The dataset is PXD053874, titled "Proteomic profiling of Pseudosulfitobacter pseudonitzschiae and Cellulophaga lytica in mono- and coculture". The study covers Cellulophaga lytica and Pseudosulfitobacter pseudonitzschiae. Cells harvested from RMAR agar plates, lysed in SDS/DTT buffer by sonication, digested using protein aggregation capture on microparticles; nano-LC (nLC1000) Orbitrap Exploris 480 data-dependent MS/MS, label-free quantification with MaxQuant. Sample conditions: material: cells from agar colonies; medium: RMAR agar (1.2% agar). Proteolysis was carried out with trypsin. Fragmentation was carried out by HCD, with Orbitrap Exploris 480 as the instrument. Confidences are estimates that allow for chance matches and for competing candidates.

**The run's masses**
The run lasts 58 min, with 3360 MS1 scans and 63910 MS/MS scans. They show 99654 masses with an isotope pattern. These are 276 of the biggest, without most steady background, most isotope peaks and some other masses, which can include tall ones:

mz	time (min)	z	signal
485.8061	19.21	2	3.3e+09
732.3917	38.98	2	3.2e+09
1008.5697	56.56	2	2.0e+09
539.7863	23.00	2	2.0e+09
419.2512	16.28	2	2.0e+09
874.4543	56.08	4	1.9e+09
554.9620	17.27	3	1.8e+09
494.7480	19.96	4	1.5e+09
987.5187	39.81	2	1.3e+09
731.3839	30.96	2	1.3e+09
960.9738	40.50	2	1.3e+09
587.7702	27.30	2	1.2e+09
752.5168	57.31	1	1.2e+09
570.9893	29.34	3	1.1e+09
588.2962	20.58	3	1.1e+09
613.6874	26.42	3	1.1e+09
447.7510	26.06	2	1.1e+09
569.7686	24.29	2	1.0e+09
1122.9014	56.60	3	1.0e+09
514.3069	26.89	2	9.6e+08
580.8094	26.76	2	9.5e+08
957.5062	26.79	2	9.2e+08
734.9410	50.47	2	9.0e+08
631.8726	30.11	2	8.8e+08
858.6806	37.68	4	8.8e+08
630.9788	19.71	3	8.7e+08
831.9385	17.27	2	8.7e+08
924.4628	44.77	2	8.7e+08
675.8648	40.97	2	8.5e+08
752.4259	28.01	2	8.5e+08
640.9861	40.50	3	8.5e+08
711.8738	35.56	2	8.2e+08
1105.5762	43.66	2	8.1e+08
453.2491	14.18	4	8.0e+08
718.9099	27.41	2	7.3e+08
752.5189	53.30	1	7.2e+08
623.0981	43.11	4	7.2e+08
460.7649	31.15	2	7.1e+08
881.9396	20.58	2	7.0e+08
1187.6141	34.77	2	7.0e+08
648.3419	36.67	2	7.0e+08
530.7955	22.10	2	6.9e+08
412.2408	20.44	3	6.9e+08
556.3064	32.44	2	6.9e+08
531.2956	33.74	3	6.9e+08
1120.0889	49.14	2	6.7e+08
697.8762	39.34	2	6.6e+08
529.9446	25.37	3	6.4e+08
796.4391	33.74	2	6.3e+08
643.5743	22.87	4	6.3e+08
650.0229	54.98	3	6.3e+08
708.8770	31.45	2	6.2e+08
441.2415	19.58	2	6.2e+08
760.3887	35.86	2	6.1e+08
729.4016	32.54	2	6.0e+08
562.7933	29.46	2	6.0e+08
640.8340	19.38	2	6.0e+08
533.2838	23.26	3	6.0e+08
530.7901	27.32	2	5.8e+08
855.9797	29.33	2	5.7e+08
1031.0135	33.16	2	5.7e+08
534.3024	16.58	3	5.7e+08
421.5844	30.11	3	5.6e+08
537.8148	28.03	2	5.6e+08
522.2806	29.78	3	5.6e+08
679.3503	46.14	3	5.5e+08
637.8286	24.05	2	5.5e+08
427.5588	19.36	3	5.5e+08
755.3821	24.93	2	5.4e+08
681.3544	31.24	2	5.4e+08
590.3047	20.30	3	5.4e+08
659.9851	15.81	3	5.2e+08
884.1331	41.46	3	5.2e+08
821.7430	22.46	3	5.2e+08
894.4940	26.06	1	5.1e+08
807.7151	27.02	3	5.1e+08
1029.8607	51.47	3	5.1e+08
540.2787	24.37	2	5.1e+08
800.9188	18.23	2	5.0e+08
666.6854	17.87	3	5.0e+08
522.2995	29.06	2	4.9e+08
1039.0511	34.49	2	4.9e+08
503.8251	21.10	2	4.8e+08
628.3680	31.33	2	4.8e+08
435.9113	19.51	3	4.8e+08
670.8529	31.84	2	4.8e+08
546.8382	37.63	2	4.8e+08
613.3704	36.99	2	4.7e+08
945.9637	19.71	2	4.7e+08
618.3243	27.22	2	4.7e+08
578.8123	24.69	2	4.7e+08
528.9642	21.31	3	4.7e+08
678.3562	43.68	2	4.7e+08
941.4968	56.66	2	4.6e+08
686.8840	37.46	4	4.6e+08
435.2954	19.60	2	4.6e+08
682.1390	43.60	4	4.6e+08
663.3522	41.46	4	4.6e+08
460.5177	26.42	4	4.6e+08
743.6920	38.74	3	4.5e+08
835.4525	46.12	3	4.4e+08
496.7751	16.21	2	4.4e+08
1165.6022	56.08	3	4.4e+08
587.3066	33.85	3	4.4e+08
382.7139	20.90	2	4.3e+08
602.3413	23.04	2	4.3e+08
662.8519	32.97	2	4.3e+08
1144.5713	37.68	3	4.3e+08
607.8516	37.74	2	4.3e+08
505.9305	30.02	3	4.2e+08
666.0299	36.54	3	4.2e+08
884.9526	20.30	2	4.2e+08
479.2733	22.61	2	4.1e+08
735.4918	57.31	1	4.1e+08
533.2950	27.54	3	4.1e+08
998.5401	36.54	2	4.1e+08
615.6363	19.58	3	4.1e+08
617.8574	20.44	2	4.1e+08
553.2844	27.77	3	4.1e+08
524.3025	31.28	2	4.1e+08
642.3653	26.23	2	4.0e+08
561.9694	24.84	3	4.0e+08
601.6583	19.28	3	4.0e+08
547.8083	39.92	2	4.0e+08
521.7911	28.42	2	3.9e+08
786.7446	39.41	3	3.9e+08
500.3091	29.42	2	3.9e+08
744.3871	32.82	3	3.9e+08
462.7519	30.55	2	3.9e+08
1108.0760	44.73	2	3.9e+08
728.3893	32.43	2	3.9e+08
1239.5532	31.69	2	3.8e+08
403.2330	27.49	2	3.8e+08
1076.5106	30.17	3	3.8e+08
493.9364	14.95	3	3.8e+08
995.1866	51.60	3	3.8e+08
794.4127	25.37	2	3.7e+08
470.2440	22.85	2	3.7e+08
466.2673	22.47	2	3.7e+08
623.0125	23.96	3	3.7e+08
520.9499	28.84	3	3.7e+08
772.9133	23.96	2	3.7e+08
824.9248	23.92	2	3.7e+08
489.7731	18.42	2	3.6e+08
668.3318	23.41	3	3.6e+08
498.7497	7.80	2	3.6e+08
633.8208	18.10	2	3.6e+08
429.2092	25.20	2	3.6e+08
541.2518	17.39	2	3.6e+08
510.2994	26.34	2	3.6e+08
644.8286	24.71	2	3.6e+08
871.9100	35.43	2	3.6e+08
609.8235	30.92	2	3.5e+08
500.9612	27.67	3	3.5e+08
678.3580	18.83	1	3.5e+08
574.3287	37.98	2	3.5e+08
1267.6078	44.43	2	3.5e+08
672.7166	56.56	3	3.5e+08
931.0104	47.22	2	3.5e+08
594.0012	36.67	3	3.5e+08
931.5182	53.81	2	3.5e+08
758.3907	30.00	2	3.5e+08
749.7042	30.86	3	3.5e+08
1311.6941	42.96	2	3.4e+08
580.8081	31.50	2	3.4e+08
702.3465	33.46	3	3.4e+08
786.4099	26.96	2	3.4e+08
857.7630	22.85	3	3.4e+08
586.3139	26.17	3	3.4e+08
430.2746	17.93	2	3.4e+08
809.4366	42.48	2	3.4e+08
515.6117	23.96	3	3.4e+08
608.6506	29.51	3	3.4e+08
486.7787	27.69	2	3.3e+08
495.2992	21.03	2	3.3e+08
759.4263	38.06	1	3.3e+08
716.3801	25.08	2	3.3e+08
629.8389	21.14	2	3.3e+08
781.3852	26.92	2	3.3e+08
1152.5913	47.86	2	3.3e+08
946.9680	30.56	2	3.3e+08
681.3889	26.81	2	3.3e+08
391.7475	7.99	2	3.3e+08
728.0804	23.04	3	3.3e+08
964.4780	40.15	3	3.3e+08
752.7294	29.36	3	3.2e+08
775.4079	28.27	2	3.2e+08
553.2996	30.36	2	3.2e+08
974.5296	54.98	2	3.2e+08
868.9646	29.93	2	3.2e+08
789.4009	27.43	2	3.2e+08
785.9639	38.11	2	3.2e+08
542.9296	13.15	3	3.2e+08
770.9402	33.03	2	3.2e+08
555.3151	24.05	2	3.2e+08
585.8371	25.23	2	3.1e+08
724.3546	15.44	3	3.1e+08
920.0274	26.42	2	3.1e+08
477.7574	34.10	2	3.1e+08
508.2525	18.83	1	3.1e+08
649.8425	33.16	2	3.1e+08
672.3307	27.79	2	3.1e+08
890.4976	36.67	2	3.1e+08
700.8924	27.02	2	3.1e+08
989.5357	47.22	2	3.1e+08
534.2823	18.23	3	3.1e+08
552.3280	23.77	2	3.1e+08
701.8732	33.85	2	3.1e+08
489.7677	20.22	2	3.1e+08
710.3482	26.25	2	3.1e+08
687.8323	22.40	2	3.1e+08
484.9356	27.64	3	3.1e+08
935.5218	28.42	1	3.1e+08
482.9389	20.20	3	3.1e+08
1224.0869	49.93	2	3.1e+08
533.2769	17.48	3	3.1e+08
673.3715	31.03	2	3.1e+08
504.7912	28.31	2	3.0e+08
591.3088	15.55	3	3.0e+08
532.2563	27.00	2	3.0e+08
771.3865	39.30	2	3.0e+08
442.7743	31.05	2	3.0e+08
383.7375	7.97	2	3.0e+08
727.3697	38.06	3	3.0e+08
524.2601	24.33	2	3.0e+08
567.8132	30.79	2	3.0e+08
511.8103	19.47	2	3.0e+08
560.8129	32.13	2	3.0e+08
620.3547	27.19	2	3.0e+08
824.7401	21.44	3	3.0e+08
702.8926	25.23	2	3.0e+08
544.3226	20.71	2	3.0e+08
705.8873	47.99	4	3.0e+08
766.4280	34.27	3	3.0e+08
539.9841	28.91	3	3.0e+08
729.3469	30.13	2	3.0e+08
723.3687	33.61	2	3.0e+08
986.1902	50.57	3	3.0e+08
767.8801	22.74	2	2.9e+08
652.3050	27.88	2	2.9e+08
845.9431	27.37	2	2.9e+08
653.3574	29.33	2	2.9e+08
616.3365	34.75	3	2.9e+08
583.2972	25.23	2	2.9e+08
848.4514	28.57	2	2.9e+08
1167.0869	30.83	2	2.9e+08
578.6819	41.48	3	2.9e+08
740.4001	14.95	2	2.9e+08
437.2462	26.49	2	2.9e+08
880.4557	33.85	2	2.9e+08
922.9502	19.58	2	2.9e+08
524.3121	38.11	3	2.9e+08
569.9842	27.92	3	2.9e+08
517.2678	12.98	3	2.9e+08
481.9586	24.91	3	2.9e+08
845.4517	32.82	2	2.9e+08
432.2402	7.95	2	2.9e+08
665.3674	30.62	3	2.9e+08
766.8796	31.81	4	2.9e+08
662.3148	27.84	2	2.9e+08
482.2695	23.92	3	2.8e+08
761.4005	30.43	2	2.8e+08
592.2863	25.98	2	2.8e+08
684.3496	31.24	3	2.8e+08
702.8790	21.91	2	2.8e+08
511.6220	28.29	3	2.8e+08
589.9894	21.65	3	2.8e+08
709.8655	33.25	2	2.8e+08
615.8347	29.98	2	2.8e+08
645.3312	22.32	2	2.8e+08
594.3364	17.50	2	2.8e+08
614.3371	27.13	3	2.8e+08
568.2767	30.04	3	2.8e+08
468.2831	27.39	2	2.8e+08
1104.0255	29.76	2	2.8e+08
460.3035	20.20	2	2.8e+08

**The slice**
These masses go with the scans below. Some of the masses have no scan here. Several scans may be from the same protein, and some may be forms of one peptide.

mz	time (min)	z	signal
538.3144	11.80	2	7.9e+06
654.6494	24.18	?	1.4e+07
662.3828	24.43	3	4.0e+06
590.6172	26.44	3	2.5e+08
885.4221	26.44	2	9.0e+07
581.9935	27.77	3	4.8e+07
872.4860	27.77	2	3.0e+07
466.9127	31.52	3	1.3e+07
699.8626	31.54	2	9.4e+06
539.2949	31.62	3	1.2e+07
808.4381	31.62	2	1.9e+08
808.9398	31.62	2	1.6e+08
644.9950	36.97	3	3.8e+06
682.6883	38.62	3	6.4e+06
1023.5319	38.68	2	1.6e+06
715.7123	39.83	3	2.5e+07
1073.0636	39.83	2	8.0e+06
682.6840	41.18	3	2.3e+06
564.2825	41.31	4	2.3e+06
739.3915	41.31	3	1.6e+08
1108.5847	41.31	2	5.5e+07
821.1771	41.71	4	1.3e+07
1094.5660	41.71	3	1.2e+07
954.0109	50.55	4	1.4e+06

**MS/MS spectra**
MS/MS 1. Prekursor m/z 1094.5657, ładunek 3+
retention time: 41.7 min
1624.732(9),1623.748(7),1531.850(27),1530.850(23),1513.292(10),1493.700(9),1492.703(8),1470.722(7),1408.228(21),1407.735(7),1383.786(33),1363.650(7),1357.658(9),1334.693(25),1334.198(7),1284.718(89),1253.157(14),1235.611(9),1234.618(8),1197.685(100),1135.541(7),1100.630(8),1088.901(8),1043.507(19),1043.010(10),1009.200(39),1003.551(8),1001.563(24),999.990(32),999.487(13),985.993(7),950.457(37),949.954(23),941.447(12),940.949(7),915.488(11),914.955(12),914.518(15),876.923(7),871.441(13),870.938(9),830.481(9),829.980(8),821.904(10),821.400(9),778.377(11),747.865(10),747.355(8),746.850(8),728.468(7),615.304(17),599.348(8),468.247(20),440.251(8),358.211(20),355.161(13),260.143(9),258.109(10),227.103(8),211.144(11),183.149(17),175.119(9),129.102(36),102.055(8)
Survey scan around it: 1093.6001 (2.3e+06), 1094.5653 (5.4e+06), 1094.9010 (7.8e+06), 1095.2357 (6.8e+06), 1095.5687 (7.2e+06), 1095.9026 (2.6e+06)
Ion assignments: 175.12: y1; 728.47: y6; 1001.56: y9; 1100.63: y10; 1197.69: y11; 599.35: y11^2; 1284.72: y12; 1383.79: y13; 1530.85: y14; 829.98: y15^2; 1334.20: y23^2; 1407.74: y24^2; 258.11: b3; 355.16: b4; 468.25: b5; 778.38: b7; 1135.54: b10; 1234.62: b11; 1363.65: b12; 1492.70: b13; 746.85: b13^2; 1623.75: b14; 949.95: b16^2; 999.49: b17^2; 1043.01: b18^2; 940.95: b16-H2O^2; 941.45: b16-NH3^2; 440.25: a5; 1088.90: prec-NH3^3; 183.15: int(PI-CO); 211.14: int(PI); 227.10: int(EP); 260.14: int(MK); 358.21: int(PIF); 102.06: Imm-E; 747.36: b13^2 13C; 830.48: y15^2 13C; 950.46: b16^2 13C; 1043.51: b18^2 13C; 1235.61: b11 13C; 1408.23: y24^2 13C; 1493.70: b13 13C; 1531.85: y14 13C
Candidate: AGEPIFYNKDVEEMKFVSPVSGELVEIVR (almost certain)

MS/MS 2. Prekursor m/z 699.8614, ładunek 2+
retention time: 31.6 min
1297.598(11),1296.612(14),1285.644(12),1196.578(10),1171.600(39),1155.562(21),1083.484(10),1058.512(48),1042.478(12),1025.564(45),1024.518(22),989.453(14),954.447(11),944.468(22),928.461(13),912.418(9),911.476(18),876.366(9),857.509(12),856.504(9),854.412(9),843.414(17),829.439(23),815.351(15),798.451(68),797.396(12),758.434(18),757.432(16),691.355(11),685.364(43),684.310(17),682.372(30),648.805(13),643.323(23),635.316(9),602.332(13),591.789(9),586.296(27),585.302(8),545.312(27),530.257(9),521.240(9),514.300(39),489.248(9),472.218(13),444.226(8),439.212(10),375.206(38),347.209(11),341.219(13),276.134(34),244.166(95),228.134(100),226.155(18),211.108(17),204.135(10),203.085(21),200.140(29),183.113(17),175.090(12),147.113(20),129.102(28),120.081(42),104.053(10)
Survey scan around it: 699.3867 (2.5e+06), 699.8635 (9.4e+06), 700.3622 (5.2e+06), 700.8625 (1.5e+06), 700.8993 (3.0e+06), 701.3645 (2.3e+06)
Ion assignments: 147.11: y1; 244.17: y2; 375.21: y3; 545.31: y5; 682.37: y6; 829.44: y7; 944.47: y8; 1058.51: y9; 1171.60: y10; 586.30: y10^2; 1285.64: y11; 643.32: y11^2; 228.13: b2; 341.22: b3; 854.41: b7; 1024.52: b9; 1155.56: b10; 129.10: y1-H2O; 226.16: y2-H2O; 521.24: y9-NH3^2; 211.11: b2-NH3; 200.14: a2; 691.36: prec-NH3^2; 439.21: int(HGIM); 104.05: Imm-M; 120.08: Imm-F
Candidate: INLNDFHGIMPK (highly likely)

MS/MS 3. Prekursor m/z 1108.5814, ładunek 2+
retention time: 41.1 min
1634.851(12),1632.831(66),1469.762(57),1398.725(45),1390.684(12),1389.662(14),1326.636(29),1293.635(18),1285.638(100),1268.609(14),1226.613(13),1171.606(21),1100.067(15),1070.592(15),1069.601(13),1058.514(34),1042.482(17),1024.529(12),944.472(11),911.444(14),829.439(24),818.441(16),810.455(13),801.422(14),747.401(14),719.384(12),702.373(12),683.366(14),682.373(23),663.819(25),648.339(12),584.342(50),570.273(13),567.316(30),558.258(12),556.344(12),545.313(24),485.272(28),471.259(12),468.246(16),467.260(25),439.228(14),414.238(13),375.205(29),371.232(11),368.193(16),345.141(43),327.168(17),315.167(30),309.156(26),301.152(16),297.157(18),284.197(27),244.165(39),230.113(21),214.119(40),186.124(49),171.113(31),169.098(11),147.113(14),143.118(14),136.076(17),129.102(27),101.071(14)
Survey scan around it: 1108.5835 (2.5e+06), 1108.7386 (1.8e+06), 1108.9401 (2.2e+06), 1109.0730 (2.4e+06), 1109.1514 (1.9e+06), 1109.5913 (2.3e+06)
Compared with scan 2, this peptide measures about 817.44 Da heavier. Shared peaks include that scan's y3, y5, y6, y7, y8, y9, y10 and y11.
Ion assignments: 147.11: y1; 244.17: y2; 375.21: y3; 545.31: y5; 682.37: y6; 829.44: y7; 944.47: y8; 1058.51: y9; 1171.61: y10; 1285.64: y11; 1398.73: y12; 1469.76: y13; 1632.83: y14; 171.11: b2; 284.20: b3; 371.23: b4; 485.27: b5; 584.34: b6; 747.40: b7; 818.44: b8; 129.10: y1-H2O; 471.26: y4-NH3; 1268.61: y11-NH3; 467.26: b5-H2O; 468.25: b5-NH3; 567.32: b6-NH3; 801.42: b8-NH3; 143.12: a2; 556.34: a6; 1100.07: prec-NH3^2; 186.12: int(NV-CO); 214.12: int(NV); 297.16: int(LSN-H2O); 301.15: int(SNV); 315.17: int(LSN); 414.24: int(VLSN); 136.08: Imm-Y
Candidate: AVLSNVYAINLNDFHGIMPK (almost certain)

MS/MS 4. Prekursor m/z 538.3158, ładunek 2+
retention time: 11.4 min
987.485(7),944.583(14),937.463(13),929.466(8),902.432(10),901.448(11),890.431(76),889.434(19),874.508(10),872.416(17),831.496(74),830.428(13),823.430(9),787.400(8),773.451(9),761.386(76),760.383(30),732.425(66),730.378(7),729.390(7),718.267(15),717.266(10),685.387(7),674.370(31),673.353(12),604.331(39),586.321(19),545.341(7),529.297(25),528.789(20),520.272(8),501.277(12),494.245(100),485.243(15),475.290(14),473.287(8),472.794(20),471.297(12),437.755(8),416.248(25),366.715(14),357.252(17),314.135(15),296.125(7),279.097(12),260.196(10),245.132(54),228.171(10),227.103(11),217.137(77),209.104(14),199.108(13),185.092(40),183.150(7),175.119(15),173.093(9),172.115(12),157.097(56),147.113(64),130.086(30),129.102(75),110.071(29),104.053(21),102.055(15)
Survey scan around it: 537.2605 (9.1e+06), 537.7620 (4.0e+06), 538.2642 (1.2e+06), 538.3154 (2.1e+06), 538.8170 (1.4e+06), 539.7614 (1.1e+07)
Ion assignments: 147.11: y1; 475.29: y5; 604.33: y6; 732.43: y7; 366.72: y7^2; 831.50: y8; 416.25: y8^2; 944.58: y9; 472.79: y9^2; 245.13: b2; 729.39: b7; 830.43: b8; 129.10: y1-H2O; 130.09: y1-NH3; 228.17: y2-H2O; 586.32: y6-H2O; 217.14: a2; 529.30: prec-H2O^2; 102.06: Imm-E; 104.05: Imm-M
Candidate: MLVKEGATVK (almost certain)
Likely co-fragmented peptide: SPESSDNPIK (2+), giving 185.09: b2; 260.20: y2; 314.14: b3; 357.25: y3; 471.30: y4; 673.35: y6; 717.27: b7; 760.38: y7

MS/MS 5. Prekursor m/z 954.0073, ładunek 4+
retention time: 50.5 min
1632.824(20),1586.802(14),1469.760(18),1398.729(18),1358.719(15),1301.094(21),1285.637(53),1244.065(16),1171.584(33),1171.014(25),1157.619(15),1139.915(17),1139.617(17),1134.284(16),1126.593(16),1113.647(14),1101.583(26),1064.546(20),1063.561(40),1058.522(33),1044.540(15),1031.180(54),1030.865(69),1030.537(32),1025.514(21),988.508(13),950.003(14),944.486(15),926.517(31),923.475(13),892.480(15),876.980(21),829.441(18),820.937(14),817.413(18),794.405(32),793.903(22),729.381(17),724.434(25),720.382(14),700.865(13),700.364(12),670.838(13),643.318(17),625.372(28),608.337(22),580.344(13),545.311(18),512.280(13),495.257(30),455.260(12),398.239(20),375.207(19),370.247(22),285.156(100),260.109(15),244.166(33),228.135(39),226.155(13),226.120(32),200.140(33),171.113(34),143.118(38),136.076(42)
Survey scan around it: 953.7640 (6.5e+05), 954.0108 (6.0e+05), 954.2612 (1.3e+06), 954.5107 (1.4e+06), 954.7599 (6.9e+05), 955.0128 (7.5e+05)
Against scan 3, this peptide measures about 1596.85 Da heavier. Shared peaks include scan 3's y3, y5, y7, y9, y10, y11, y12 and y14.
Ion assignments: 244.17: y2; 375.21: y3; 545.31: y5; 829.44: y7; 1058.52: y9; 1171.58: y10; 1285.64: y11; 643.32: y11^2; 1398.73: y12; 1632.82: y14; 923.48: y16^2; 1030.54: y29^3; 1063.56: y30^3; 171.11: b2; 285.16: b3; 398.24: b4; 512.28: b5; 625.37: b6; 724.43: b7; 1469.76: b15; 226.16: y2-H2O; 1064.55: y19-NH3^2; 495.26: b5-NH3; 608.34: b6-NH3; 143.12: a2; 370.25: a4; 200.14: int(KA); 228.14: int(LN); 455.26: int(LNIN); 136.08: Imm-Y; 1030.87: y29^3 13C
Candidate: GLNINLVGAAEQTTSKAVLSNVYAINLNDFHGIMPK (highly likely)

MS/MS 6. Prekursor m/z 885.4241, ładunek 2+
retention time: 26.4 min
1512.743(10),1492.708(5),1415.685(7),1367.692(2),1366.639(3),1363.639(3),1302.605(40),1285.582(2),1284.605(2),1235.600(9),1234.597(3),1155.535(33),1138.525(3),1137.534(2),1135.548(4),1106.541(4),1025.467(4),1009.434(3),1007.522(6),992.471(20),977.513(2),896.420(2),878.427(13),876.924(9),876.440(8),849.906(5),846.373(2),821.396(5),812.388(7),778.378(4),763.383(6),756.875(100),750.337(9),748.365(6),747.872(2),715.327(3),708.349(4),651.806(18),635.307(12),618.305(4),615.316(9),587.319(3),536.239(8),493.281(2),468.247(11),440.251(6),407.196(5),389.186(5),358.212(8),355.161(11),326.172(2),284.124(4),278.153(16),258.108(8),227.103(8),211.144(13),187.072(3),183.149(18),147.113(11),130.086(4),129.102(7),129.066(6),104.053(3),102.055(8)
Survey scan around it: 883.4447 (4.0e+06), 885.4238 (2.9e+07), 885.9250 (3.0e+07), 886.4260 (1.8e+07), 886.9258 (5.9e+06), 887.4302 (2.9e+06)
Compared with scan 1, this peptide measures about 1511.84 Da lighter. Recurring here: scan 1's b3, b4, b5, b7, b10 and b13. Moved by the same mass, divided by the ion's charge: that scan's y24^2 to 651.81 (y10^2 here).
Ion assignments: 147.11: y1; 278.15: y2; 407.20: y3; 536.24: y4; 635.31: y5; 750.34: y6; 878.43: y7; 992.47: y8; 1155.54: y9; 1302.61: y10; 651.81: y10^2; 1415.69: y11; 708.35: y11^2; 1512.74: y12; 756.88: y12^2; 821.40: y13^2; 849.91: y14^2; 129.07: b2; 258.11: b3; 355.16: b4; 468.25: b5; 615.32: b6; 778.38: b7; 1135.55: b10; 1492.71: b13; 129.10: y1-H2O; 130.09: y1-NH3; 389.19: y3-H2O; 1137.53: y9-H2O; 1284.61: y10-H2O; 1285.58: y10-NH3; 747.87: y12-H2O^2; 748.37: y12-NH3^2; 812.39: y13-H2O^2; 440.25: a5; 587.32: a6; 183.15: int(PI-CO); 187.07: int(GE); 211.14: int(PI); 227.10: int(EP); 284.12: int(GEP); 358.21: int(PIF); 102.06: Imm-E; 104.05: Imm-M
Candidate: AGEPIFYNKDVEEMK (almost certain)

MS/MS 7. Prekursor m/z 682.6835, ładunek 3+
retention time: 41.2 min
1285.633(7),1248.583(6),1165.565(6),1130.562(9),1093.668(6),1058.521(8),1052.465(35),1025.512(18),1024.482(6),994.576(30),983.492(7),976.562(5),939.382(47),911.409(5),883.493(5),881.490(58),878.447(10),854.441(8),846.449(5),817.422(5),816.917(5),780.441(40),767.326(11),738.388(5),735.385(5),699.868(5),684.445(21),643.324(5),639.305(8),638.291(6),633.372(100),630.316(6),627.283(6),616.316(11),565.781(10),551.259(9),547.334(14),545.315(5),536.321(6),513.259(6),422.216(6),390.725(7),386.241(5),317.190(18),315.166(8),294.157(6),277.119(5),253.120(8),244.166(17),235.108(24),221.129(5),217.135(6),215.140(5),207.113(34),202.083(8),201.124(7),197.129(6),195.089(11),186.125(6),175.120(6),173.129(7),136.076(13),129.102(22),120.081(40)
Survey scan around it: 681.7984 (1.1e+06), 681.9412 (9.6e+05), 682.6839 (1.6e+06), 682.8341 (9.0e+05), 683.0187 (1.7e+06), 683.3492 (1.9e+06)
Compared with scan 3, the neutral mass is about 170.12 Da lighter. Shared peaks include that scan's y2, y5, y9 and y11.
Ion assignments: 244.17: y2; 545.32: y5; 1058.52: y9; 1285.63: y11; 643.32: y11^2; 699.87: y12^2; 735.39: y13^2; 816.92: y14^2; 201.12: b2; 315.17: b3; 129.10: y1-H2O; 173.13: a2; 120.08: Imm-F; 136.08: Imm-Y; 817.42: y14^2 13C
Candidate: LSNVYAINLNDFHGIMPK (highly likely)

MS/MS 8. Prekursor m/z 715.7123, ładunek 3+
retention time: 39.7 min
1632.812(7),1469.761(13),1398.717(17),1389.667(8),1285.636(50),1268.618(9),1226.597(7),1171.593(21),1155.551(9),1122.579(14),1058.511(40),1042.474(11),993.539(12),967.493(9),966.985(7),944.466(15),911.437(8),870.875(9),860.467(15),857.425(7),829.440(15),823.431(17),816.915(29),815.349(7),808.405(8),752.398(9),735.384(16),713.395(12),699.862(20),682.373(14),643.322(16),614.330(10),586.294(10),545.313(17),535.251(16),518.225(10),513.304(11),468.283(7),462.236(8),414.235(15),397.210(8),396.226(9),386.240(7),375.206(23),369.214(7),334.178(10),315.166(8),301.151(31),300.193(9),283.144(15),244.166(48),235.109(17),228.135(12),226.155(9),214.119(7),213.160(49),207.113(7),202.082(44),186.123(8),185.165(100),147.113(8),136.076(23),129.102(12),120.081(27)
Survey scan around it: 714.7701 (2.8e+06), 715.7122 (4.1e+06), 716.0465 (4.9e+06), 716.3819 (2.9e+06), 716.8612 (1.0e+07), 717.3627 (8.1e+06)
Relative to scan 3, this peptide measures about 71.03 Da lighter. Shared peaks include that scan's y7, y8, y9, y10, y11, y12, y13 and y14. Shifted by that mass: scan 3's b3 to 213.16 (b2 here), b4 to 300.19 (b3 here), b5 to 414.24 (b4 here), b6 to 513.30 (b5 here).
Ion assignments: 147.11: y1; 244.17: y2; 375.21: y3; 545.31: y5; 682.37: y6; 829.44: y7; 944.47: y8; 1058.51: y9; 1171.59: y10; 586.29: y10^2; 1285.64: y11; 643.32: y11^2; 1398.72: y12; 699.86: y12^2; 1469.76: y13; 735.38: y13^2; 1632.81: y14; 816.92: y14^2; 966.99: y17^2; 213.16: b2; 300.19: b3; 414.24: b4; 513.30: b5; 129.10: y1-H2O; 226.16: y2-H2O; 1268.62: y11-NH3; 808.41: y14-NH3^2; 396.23: b4-H2O; 397.21: b4-NH3; 185.17: a2; 386.24: a4; 186.12: int(NV-CO); 202.08: int(SN); 207.11: int(YA-CO); 214.12: int(NV); 228.14: int(IN); 235.11: int(YA); 301.15: int(SNV); 315.17: int(LSN); 334.18: int(VYA); 462.24: int(YAIN); 120.08: Imm-F; 136.08: Imm-Y; 967.49: y17^2 13C
Candidate: VLSNVYAINLNDFHGIMPK (almost certain)

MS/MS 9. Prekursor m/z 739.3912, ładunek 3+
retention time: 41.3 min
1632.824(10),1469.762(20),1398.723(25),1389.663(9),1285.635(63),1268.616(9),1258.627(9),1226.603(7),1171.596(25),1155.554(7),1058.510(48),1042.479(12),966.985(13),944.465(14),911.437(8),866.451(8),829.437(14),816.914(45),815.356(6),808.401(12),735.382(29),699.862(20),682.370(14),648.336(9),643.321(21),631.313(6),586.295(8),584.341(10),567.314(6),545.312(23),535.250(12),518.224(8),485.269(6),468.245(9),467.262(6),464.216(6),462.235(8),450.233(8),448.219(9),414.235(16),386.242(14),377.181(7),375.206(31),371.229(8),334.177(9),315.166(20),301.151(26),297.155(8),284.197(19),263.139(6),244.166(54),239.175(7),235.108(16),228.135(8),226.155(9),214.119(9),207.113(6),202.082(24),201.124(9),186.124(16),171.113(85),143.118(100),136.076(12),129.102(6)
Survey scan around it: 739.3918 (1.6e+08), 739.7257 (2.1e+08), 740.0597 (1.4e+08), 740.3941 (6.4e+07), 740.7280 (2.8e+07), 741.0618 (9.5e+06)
Same neutral mass as scan 3, at another charge and at about the same time. Recurring here: that scan's y7, y8, y9, y10, y11, y12, y13 and y14.
Ion assignments: 244.17: y2; 375.21: y3; 545.31: y5; 682.37: y6; 829.44: y7; 944.47: y8; 1058.51: y9; 1171.60: y10; 586.30: y10^2; 1285.64: y11; 643.32: y11^2; 1398.72: y12; 699.86: y12^2; 1469.76: y13; 735.38: y13^2; 1632.82: y14; 816.91: y14^2; 866.45: y15^2; 966.99: y17^2; 171.11: b2; 284.20: b3; 371.23: b4; 485.27: b5; 584.34: b6; 129.10: y1-H2O; 226.16: y2-H2O; 1268.62: y11-NH3; 808.40: y14-NH3^2; 467.26: b5-H2O; 468.25: b5-NH3; 567.31: b6-NH3; 143.12: a2; 186.12: int(NV-CO); 201.12: int(LS); 202.08: int(SN); 207.11: int(YA-CO); 214.12: int(NV); 228.14: int(IN); 235.11: int(YA); 263.14: int(VY); 297.16: int(LSN-H2O); 301.15: int(SNV); 315.17: int(LSN); 334.18: int(VYA); 377.18: int(NVY); 414.24: int(VLSN); 448.22: int(NVYA); 462.24: int(YAIN); 464.22: int(SNVY); 136.08: Imm-Y
Candidate: AVLSNVYAINLNDFHGIMPK (almost certain)

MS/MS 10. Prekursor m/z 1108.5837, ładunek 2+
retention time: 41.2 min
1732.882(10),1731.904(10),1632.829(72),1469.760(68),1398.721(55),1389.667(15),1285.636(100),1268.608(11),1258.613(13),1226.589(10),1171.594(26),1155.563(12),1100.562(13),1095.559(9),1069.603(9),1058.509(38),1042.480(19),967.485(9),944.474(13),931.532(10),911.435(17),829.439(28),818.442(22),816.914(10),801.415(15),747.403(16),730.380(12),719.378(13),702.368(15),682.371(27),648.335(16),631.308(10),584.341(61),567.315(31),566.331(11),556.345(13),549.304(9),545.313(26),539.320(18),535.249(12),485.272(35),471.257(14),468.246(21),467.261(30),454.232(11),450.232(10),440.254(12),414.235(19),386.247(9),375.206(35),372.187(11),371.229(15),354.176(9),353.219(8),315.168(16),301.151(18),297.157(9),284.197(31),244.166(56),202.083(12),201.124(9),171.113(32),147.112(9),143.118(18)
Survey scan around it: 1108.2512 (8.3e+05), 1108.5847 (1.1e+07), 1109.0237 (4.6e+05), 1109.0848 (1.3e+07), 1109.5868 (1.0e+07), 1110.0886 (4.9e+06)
Same neutral mass as scan 9, at another charge and at about the same time. The peaks in common include scan 9's y8, y9, y10, y11, y12, y13, y14 and y14^2.
Ion assignments: 147.11: y1; 244.17: y2; 375.21: y3; 545.31: y5; 682.37: y6; 829.44: y7; 944.47: y8; 1058.51: y9; 1171.59: y10; 1285.64: y11; 1398.72: y12; 1469.76: y13; 1632.83: y14; 816.91: y14^2; 1731.90: y15; 171.11: b2; 284.20: b3; 371.23: b4; 485.27: b5; 584.34: b6; 747.40: b7; 818.44: b8; 931.53: b9; 1268.61: y11-NH3; 353.22: b4-H2O; 467.26: b5-H2O; 468.25: b5-NH3; 566.33: b6-H2O; 567.32: b6-NH3; 730.38: b7-NH3; 801.42: b8-NH3; 143.12: a2; 556.35: a6; 201.12: int(LS); 202.08: int(SN); 297.16: int(LSN-H2O); 301.15: int(SNV); 315.17: int(LSN); 414.24: int(VLSN)
Candidate: AVLSNVYAINLNDFHGIMPK (almost certain)

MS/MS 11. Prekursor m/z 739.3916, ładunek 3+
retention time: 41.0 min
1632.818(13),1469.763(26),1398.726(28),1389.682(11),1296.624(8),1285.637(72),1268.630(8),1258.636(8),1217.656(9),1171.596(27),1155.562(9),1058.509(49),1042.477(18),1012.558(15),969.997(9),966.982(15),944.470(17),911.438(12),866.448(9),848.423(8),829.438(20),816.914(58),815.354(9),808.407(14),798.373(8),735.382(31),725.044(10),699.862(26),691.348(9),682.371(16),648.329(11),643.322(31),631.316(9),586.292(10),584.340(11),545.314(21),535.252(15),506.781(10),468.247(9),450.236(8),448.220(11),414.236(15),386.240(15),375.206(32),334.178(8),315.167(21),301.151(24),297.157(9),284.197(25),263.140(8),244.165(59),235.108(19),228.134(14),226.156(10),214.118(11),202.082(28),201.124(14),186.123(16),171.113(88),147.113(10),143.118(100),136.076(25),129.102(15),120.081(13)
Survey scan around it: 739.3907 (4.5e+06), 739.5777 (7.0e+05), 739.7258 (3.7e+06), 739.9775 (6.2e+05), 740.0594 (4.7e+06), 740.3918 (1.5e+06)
Same neutral mass as scan 10, at another charge and at about the same time. Recurring here: that scan's y8, y9, y10, y11, y12, y13, y14 and y14^2.
Ion assignments: 147.11: y1; 244.17: y2; 375.21: y3; 545.31: y5; 682.37: y6; 829.44: y7; 944.47: y8; 1058.51: y9; 1171.60: y10; 1285.64: y11; 643.32: y11^2; 1398.73: y12; 699.86: y12^2; 1469.76: y13; 735.38: y13^2; 1632.82: y14; 816.91: y14^2; 866.45: y15^2; 966.98: y17^2; 171.11: b2; 284.20: b3; 584.34: b6; 129.10: y1-H2O; 226.16: y2-H2O; 691.35: y12-NH3^2; 808.41: y14-NH3^2; 468.25: b5-NH3; 143.12: a2; 186.12: int(NV-CO); 201.12: int(LS); 202.08: int(SN); 214.12: int(NV); 228.13: int(IN); 235.11: int(YA); 263.14: int(VY); 297.16: int(LSN-H2O); 301.15: int(SNV); 315.17: int(LSN); 334.18: int(VYA); 414.24: int(VLSN); 448.22: int(NVYA); 120.08: Imm-F; 136.08: Imm-Y
Candidate: AVLSNVYAINLNDFHGIMPK (almost certain)

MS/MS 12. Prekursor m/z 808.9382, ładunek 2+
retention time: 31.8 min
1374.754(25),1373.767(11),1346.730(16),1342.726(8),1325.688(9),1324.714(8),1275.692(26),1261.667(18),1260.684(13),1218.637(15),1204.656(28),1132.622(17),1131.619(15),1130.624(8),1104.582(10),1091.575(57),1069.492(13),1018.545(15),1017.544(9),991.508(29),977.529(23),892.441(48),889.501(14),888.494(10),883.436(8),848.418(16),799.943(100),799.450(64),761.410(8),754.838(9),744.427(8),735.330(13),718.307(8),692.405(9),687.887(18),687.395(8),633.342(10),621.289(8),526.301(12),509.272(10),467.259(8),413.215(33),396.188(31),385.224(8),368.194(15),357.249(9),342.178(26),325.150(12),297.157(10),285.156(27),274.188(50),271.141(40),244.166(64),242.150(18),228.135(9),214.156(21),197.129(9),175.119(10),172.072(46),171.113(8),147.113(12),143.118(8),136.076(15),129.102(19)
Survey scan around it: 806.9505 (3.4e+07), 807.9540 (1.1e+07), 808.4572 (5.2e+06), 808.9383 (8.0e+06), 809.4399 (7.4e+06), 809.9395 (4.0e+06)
Ion assignments: 147.11: y1; 892.44: y9; 991.51: y10; 1218.64: y12; 171.11: b2; 285.16: b3; 129.10: y1-H2O; 143.12: a2
Candidate: GLNINLVGAAEQTTSK selected as M+1 (highly likely)

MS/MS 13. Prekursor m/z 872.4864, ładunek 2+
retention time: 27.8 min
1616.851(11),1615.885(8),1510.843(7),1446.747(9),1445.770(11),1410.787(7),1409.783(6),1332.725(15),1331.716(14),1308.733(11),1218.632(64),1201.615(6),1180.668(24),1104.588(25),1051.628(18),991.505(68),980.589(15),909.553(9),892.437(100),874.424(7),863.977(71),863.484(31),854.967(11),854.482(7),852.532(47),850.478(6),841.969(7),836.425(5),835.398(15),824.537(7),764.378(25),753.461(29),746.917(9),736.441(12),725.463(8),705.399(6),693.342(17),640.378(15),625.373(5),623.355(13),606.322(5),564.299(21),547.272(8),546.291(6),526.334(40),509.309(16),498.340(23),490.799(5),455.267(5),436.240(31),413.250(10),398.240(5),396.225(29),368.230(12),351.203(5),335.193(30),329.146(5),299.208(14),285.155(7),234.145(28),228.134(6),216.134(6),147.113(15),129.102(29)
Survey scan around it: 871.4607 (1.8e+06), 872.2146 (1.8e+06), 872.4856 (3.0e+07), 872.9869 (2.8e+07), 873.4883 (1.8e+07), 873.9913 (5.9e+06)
Ion assignments: 147.11: y1; 234.15: y2; 335.19: y3; 436.24: y4; 564.30: y5; 693.34: y6; 764.38: y7; 892.44: y9; 991.51: y10; 1104.59: y11; 1218.63: y12; 1331.72: y13; 1445.77: y14; 299.21: b3; 413.25: b4; 526.33: b5; 640.38: b6; 753.46: b7; 852.53: b8; 909.55: b9; 980.59: b10; 490.80: b10^2; 1051.63: b11; 1180.67: b12; 1308.73: b13; 1409.78: b14; 129.10: y1-H2O; 216.13: y2-H2O; 546.29: y5-H2O; 547.27: y5-NH3; 874.42: y9-H2O; 1201.62: y12-NH3; 396.23: b4-NH3; 509.31: b5-NH3; 623.36: b6-NH3; 736.44: b7-NH3; 746.92: b15-H2O^2; 498.34: a5; 725.46: a7; 824.54: a8; 863.48: prec-H2O^2; 863.98: prec-NH3^2; 228.13: int(LN); 285.16: int(GLN); 329.15: int(AEQ); 398.24: int(GLNI); 1332.73: y13 13C; 1410.79: b14 13C
Candidate: KGLNINLVGAAEQTTSK (almost certain)

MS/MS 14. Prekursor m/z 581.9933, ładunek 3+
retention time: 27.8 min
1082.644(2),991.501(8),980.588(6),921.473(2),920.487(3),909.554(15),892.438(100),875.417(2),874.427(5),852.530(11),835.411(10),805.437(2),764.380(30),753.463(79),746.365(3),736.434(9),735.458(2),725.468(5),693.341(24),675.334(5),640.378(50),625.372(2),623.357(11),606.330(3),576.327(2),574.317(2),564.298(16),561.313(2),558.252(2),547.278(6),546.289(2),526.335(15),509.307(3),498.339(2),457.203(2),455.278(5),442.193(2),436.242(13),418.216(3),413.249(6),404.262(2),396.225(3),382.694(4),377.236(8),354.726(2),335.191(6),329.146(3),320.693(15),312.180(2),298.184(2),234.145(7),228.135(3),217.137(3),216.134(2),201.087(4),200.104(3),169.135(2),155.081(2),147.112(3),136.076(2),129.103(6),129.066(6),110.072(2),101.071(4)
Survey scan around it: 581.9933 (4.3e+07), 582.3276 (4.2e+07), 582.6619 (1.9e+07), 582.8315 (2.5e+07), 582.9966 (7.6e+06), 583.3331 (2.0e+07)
Same neutral mass as scan 13, in a different charge state and at about the same time. The peaks in common include that scan's y2, y3, y4, y5, y6, y7, y9 and y10.
Ion assignments: 147.11: y1; 234.15: y2; 335.19: y3; 436.24: y4; 564.30: y5; 693.34: y6; 764.38: y7; 382.69: y7^2; 835.41: y8; 418.22: y8^2; 892.44: y9; 991.50: y10; 413.25: b4; 526.34: b5; 640.38: b6; 320.69: b6^2; 753.46: b7; 377.24: b7^2; 852.53: b8; 909.55: b9; 455.28: b9^2; 980.59: b10; 129.10: y1-H2O; 216.13: y2-H2O; 546.29: y5-H2O; 547.28: y5-NH3; 675.33: y6-H2O; 746.37: y7-H2O; 874.43: y9-H2O; 875.42: y9-NH3; 396.23: b4-NH3; 509.31: b5-NH3; 623.36: b6-NH3; 312.18: b6-NH3^2; 735.46: b7-H2O; 736.43: b7-NH3; 498.34: a5; 725.47: a7; 129.07: int(GA); 200.10: int(GAA); 201.09: int(AE); 228.14: int(LN); 329.15: int(AEQ); 101.07: Imm-Q
Candidate: KGLNINLVGAAEQTTSK (almost certain)

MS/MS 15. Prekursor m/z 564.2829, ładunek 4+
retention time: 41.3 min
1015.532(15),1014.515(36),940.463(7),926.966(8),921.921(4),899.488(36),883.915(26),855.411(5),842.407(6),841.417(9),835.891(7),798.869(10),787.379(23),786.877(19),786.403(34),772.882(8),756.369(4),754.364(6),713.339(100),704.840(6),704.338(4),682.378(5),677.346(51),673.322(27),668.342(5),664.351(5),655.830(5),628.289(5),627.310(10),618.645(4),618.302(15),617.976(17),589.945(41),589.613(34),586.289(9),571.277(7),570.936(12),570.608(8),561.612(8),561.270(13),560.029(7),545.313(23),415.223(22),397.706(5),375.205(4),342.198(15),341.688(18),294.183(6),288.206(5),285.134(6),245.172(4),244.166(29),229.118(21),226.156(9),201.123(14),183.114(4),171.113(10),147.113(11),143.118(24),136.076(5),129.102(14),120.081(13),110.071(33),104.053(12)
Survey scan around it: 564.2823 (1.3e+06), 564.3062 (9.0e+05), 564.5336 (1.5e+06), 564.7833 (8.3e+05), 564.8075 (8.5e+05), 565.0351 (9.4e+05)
Against scan 11, the neutral mass is about 37.95 Da heavier. The peaks in common include scan 11's b2, y1, y2, y3, y5 and y6. Moved by the same mass, divided by the ion's charge: scan 11's y13^2 to 754.36, y14^2 to 835.89.
Ion assignments: 147.11: y1; 244.17: y2; 375.21: y3; 545.31: y5; 682.38: y6; 341.69: y6^2; 415.22: y7^2; 754.36: y13^2; 835.89: y14^2; 171.11: b2; 855.41: b15^2; 883.92: b16^2; 940.46: b17^2; 129.10: y1-H2O; 226.16: y2-H2O; 143.12: a2; 560.03: prec-NH3^4; 104.05: Imm-M; 110.07: Imm-H; 120.08: Imm-F; 136.08: Imm-Y
Candidate: AVLSNVYAINLNDFHGIMPK with a calcium ion in place of two protons (+37.947 Da); the site is not settled (highly likely)

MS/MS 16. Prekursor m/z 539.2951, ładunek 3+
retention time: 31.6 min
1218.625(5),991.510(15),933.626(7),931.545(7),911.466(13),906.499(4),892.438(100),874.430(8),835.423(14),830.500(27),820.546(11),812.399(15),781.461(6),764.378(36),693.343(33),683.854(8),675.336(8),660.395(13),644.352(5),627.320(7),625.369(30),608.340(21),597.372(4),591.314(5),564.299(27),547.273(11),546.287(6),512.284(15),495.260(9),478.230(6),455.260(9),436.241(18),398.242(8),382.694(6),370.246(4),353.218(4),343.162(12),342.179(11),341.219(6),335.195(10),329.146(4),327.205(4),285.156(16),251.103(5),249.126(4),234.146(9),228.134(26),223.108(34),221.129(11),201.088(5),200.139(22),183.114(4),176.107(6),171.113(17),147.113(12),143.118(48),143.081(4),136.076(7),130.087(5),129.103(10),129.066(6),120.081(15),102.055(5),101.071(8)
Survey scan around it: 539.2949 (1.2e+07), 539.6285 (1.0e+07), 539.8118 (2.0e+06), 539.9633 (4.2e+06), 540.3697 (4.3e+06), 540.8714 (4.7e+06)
Relative to scan 14, this peptide measures about 128.09 Da lighter. The peaks in common include scan 14's y4, y5, y6, y7, y7^2, y8, y9 and y10. Shifted by that mass: scan 14's b4 to 285.16 (b3 here), b5 to 398.24 (b4 here), b6 to 512.28 (b5 here), b7 to 625.37 (b6 here), b9 to 781.46 (b8 here).
Ion assignments: 147.11: y1; 234.15: y2; 335.20: y3; 436.24: y4; 564.30: y5; 693.34: y6; 764.38: y7; 382.69: y7^2; 835.42: y8; 892.44: y9; 991.51: y10; 1218.63: y12; 171.11: b2; 285.16: b3; 398.24: b4; 512.28: b5; 625.37: b6; 781.46: b8; 129.10: y1-H2O; 130.09: y1-NH3; 546.29: y5-H2O; 547.27: y5-NH3; 675.34: y6-H2O; 874.43: y9-H2O; 495.26: b5-NH3; 608.34: b6-NH3; 906.50: b10-NH3; 143.12: a2; 370.25: a4; 597.37: a6; 129.07: int(GA); 143.08: int(AA); 200.14: int(LN-CO); 201.09: int(AE); 228.13: int(LN); 327.21: int(NLV); 329.15: int(AEQ); 341.22: int(LNI); 342.18: int(NIN); 455.26: int(LNIN); 101.07: Imm-Q; 102.06: Imm-E
Candidate: GLNINLVGAAEQTTSK (almost certain)

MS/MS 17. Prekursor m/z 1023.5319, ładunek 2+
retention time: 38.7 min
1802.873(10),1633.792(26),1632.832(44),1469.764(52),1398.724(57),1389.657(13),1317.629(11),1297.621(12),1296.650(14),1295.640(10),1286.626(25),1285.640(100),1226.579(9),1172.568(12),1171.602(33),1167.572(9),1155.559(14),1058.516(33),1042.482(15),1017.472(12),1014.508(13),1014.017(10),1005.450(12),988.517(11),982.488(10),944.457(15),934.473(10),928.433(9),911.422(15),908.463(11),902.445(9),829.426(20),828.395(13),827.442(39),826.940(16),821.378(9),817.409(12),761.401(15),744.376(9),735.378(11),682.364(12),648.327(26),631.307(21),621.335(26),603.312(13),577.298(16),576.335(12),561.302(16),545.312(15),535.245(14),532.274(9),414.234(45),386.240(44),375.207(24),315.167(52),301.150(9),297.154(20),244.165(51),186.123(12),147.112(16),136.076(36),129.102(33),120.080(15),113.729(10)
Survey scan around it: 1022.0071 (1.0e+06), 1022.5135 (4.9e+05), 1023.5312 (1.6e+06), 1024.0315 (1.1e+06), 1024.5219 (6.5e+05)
The same neutral mass as scan 7, at another charge, but 2 min earlier. Recurring here: that scan's b3, y2, y5, y9, y11 and y13^2.
Ion assignments: 147.11: y1; 244.17: y2; 375.21: y3; 545.31: y5; 682.36: y6; 829.43: y7; 944.46: y8; 1058.52: y9; 1171.60: y10; 1285.64: y11; 1398.72: y12; 1469.76: y13; 735.38: y13^2; 1632.83: y14; 315.17: b3; 414.23: b4; 577.30: b5; 648.33: b6; 1802.87: b16; 129.10: y1-H2O; 297.15: b3-H2O; 631.31: b6-NH3; 386.24: a4; 1014.51: prec-H2O^2; 301.15: int(SNV); 120.08: Imm-F; 136.08: Imm-Y
Candidate: LSNVYAINLNDFHGIMPK (almost certain)

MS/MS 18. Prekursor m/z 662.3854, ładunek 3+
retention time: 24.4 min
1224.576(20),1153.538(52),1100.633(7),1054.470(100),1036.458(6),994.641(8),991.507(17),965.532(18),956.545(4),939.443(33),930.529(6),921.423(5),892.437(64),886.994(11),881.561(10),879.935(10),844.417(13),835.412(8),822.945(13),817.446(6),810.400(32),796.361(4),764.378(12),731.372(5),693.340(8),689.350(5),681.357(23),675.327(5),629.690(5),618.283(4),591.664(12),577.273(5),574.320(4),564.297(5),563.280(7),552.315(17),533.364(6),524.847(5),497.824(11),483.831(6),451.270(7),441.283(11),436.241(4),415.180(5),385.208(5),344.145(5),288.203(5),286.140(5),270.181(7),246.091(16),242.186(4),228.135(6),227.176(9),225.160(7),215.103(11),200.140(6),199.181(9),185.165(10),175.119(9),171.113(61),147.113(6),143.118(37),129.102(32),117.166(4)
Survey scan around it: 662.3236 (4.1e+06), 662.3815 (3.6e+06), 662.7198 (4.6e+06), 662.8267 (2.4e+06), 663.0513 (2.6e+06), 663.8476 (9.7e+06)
Against scan 13, this peptide measures about 241.18 Da heavier. Recurring here: that scan's y1, y4, y5, y6, y7, y9 and y10. Moved by the same mass: that scan's b6 to 881.56 (b8 here), b7 to 994.64 (b9 here).
Ion assignments: 147.11: y1; 436.24: y4; 564.30: y5; 693.34: y6; 764.38: y7; 835.41: y8; 892.44: y9; 991.51: y10; 242.19: b2; 881.56: b8; 441.28: b8^2; 994.64: b9; 497.82: b9^2; 129.10: y1-H2O; 675.33: y6-H2O; 225.16: b2-NH3; 228.14: int(VGA); 270.18: int(LVG)
Candidate: IKKGLNINLVGAAEQTTSK (almost certain)

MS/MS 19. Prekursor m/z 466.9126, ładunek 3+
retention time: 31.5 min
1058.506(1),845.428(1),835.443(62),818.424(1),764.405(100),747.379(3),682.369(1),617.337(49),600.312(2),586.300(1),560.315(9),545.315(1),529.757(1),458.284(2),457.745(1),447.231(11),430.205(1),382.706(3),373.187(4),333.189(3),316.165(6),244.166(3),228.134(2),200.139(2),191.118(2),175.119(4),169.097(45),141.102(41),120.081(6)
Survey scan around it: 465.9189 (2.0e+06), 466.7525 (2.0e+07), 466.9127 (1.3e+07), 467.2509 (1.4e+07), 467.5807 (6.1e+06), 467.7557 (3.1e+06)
Same neutral mass as scan 2, in a different charge state and at about the same time. Recurring here: scan 2's b2, y2, y5, y6, y9 and y10^2.
Ion assignments: 244.17: y2; 545.32: y5; 682.37: y6; 1058.51: y9; 529.76: y9^2; 586.30: y10^2; 228.13: b2; 200.14: a2; 120.08: Imm-F
Candidate: INLNDFHGIMPK (highly likely)

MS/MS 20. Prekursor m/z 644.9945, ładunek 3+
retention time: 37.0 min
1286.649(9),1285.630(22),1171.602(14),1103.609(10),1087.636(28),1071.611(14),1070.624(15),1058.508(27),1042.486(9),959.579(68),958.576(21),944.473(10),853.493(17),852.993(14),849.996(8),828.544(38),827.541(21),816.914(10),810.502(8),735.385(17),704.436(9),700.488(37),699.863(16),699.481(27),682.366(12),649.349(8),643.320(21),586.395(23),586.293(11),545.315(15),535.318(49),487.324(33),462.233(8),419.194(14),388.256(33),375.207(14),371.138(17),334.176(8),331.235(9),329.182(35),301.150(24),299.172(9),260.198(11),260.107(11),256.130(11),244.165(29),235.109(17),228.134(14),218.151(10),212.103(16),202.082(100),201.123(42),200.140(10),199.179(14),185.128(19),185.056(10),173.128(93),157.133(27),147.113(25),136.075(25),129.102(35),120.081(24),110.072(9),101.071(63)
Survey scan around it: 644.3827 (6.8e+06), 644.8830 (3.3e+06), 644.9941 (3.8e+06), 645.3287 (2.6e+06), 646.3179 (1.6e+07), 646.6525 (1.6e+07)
Relative to scan 7, the neutral mass is about 113.07 Da lighter. Shared peaks include that scan's y2, y5, y9, y11, y11^2, y12^2, y13^2 and y14^2.
Ion assignments: 147.11: y1; 244.17: y2; 375.21: y3; 545.32: y5; 682.37: y6; 944.47: y8; 1058.51: y9; 1171.60: y10; 586.29: y10^2; 1285.63: y11; 643.32: y11^2; 699.86: y12^2; 735.39: y13^2; 816.91: y14^2; 202.08: b2; 301.15: b3; 129.10: y1-H2O; 185.06: b2-NH3; 299.17: int(AIN); 334.18: int(VYA); 462.23: int(YAIN); 110.07: Imm-H; 120.08: Imm-F; 136.08: Imm-Y
Candidate: SNVYAINLNDFHGIMPK (almost certain)

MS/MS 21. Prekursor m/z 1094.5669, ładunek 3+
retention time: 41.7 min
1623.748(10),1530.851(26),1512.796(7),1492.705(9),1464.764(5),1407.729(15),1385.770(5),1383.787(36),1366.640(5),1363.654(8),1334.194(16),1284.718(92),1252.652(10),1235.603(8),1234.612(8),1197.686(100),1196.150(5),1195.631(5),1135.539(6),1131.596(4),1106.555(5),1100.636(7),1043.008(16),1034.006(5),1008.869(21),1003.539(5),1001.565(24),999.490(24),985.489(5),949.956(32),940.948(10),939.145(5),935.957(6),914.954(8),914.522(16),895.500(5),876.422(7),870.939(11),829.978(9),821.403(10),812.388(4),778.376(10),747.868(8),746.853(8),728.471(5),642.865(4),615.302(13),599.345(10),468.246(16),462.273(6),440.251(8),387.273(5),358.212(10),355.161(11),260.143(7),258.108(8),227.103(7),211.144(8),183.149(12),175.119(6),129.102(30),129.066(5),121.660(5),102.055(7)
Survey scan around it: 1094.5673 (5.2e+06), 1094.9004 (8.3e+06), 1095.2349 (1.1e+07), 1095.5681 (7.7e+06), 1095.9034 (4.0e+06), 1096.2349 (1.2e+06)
Same precursor as scan 1 and at about the same time. Recurring here: scan 1's y11, y11^2, y12, y13, y14, y15^2, y23^2 and y24^2.
Ion assignments: 175.12: y1; 387.27: y3; 728.47: y6; 914.52: y8; 1001.57: y9; 1100.64: y10; 1197.69: y11; 599.35: y11^2; 1284.72: y12; 642.87: y12^2; 1383.79: y13; 1530.85: y14; 829.98: y15^2; 895.50: y16^2; 1131.60: y20^2; 1195.63: y21^2; 1252.65: y22^2; 1334.19: y23^2; 1407.73: y24^2; 1512.80: y26^2; 1008.87: y26^3; 129.07: b2; 258.11: b3; 355.16: b4; 468.25: b5; 778.38: b7; 1135.54: b10; 1234.61: b11; 1363.65: b12; 1492.71: b13; 746.85: b13^2; 1623.75: b14; 876.42: b15^2; 949.96: b16^2; 999.49: b17^2; 1043.01: b18^2; 940.95: b16-H2O^2; 1034.01: b18-H2O^2; 440.25: a5; 183.15: int(PI-CO); 211.14: int(PI); 227.10: int(EP); 260.14: int(MK); 358.21: int(PIF); 462.27: int(KFVS); 102.06: Imm-E
Candidate: AGEPIFYNKDVEEMKFVSPVSGELVEIVR (almost certain)

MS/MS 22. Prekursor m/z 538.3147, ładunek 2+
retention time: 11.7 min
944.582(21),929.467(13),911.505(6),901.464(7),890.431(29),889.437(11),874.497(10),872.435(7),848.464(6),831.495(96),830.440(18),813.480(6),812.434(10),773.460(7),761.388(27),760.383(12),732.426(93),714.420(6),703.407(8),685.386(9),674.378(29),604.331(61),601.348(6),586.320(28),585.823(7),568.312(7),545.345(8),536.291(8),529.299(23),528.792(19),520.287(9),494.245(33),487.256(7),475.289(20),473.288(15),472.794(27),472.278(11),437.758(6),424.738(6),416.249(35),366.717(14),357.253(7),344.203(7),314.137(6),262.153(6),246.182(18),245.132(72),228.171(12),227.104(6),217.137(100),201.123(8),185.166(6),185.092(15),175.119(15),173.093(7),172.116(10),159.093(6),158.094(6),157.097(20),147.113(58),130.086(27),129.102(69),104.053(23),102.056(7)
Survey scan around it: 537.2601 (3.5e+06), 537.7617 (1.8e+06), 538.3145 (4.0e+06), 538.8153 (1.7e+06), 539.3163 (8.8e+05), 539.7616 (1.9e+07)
Same precursor as scan 4 and at about the same time. Recurring here: that scan's y5, y6, y7, y7^2, y8, y8^2, y9 and y9^2.
Ion assignments: 147.11: y1; 246.18: y2; 475.29: y5; 604.33: y6; 732.43: y7; 366.72: y7^2; 831.50: y8; 416.25: y8^2; 944.58: y9; 472.79: y9^2; 245.13: b2; 344.20: b3; 830.44: b8; 129.10: y1-H2O; 130.09: y1-NH3; 228.17: y2-H2O; 586.32: y6-H2O; 714.42: y7-H2O; 813.48: y8-H2O; 812.43: b8-H2O; 911.51: b9-H2O; 217.14: a2; 173.09: int(AT); 201.12: int(TV); 102.06: Imm-E; 104.05: Imm-M
Candidate: MLVKEGATVK (almost certain)

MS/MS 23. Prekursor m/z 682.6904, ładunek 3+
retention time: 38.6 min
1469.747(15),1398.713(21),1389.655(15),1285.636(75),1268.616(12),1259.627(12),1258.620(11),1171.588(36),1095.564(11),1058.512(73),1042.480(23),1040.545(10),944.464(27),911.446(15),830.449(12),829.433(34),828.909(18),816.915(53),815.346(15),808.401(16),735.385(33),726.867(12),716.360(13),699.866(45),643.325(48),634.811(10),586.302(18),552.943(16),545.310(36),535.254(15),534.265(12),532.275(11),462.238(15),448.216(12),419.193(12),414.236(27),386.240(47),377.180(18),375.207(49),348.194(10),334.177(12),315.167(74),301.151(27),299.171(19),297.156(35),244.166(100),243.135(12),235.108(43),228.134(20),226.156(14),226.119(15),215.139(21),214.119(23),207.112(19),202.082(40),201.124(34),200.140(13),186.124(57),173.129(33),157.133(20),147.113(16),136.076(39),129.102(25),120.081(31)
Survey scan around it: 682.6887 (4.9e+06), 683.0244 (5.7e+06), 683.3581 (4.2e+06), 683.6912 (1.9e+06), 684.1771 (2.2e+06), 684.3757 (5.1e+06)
Same neutral mass as scan 17, in a different charge state and at about the same time. Shared peaks include that scan's y7, y8, y9, y10, y11, y12, y13 and y13^2.
Ion assignments: 147.11: y1; 244.17: y2; 375.21: y3; 545.31: y5; 829.43: y7; 944.46: y8; 1058.51: y9; 1171.59: y10; 586.30: y10^2; 1285.64: y11; 643.33: y11^2; 1398.71: y12; 699.87: y12^2; 1469.75: y13; 735.39: y13^2; 816.92: y14^2; 201.12: b2; 315.17: b3; 414.24: b4; 129.10: y1-H2O; 226.16: y2-H2O; 1268.62: y11-NH3; 634.81: y11-NH3^2; 726.87: y13-NH3^2; 808.40: y14-NH3^2; 297.16: b3-H2O; 173.13: a2; 386.24: a4; 186.12: int(NV-CO); 200.14: int(IN-CO); 202.08: int(SN); 207.11: int(YA-CO); 214.12: int(NV); 228.13: int(IN); 235.11: int(YA); 299.17: int(AIN); 301.15: int(SNV); 334.18: int(VYA); 348.19: int(YAI); 377.18: int(NVY); 462.24: int(YAIN); 120.08: Imm-F; 136.08: Imm-Y
Candidate: LSNVYAINLNDFHGIMPK (almost certain)

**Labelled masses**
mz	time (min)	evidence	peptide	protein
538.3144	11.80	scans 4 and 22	MLVKEGATVK	nqrA
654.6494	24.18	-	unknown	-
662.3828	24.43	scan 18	IKKGLNINLVGAAEQTTSK	nqrA
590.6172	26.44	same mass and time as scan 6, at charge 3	AGEPIFYNKDVEEMK	nqrA
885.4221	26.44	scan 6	AGEPIFYNKDVEEMK	nqrA
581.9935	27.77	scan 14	KGLNINLVGAAEQTTSK	nqrA
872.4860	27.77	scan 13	KGLNINLVGAAEQTTSK	nqrA
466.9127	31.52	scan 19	INLNDFHGIMPK	nqrA
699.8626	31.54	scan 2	INLNDFHGIMPK	nqrA
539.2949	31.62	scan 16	GLNINLVGAAEQTTSK	nqrA
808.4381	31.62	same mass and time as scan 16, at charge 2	GLNINLVGAAEQTTSK	nqrA
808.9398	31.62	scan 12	GLNINLVGAAEQTTSK selected as M+1	nqrA
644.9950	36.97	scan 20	SNVYAINLNDFHGIMPK	nqrA
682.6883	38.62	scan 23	LSNVYAINLNDFHGIMPK	nqrA
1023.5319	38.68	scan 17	LSNVYAINLNDFHGIMPK	nqrA
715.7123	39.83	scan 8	VLSNVYAINLNDFHGIMPK	nqrA
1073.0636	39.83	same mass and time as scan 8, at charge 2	VLSNVYAINLNDFHGIMPK	nqrA
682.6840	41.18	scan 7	LSNVYAINLNDFHGIMPK	nqrA
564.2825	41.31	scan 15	AVLSNVYAINLNDFHGIMPK plus a calcium ion in place of two protons (+37.947 Da), site not determined	nqrA
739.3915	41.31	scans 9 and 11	AVLSNVYAINLNDFHGIMPK	nqrA
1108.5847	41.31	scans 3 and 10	AVLSNVYAINLNDFHGIMPK	nqrA
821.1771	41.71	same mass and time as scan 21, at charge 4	AGEPIFYNKDVEEMKFVSPVSGELVEIVR	nqrA
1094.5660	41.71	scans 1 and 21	AGEPIFYNKDVEEMKFVSPVSGELVEIVR	nqrA
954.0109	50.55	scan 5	GLNINLVGAAEQTTSKAVLSNVYAINLNDFHGIMPK	nqrA

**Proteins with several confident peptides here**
- Scans 1, 2, 3, 4, 5, 6, 7, 8, 9, 10, 11, 12, 13, 14, 15, 16, 17, 18, 19, 20, 21, 22 and 23: 12 peptides of Na(+)-translocating NADH-quinone reductase subunit A (nqrA, F0RB65). These scans cover residues 7-84 of its 449 residues.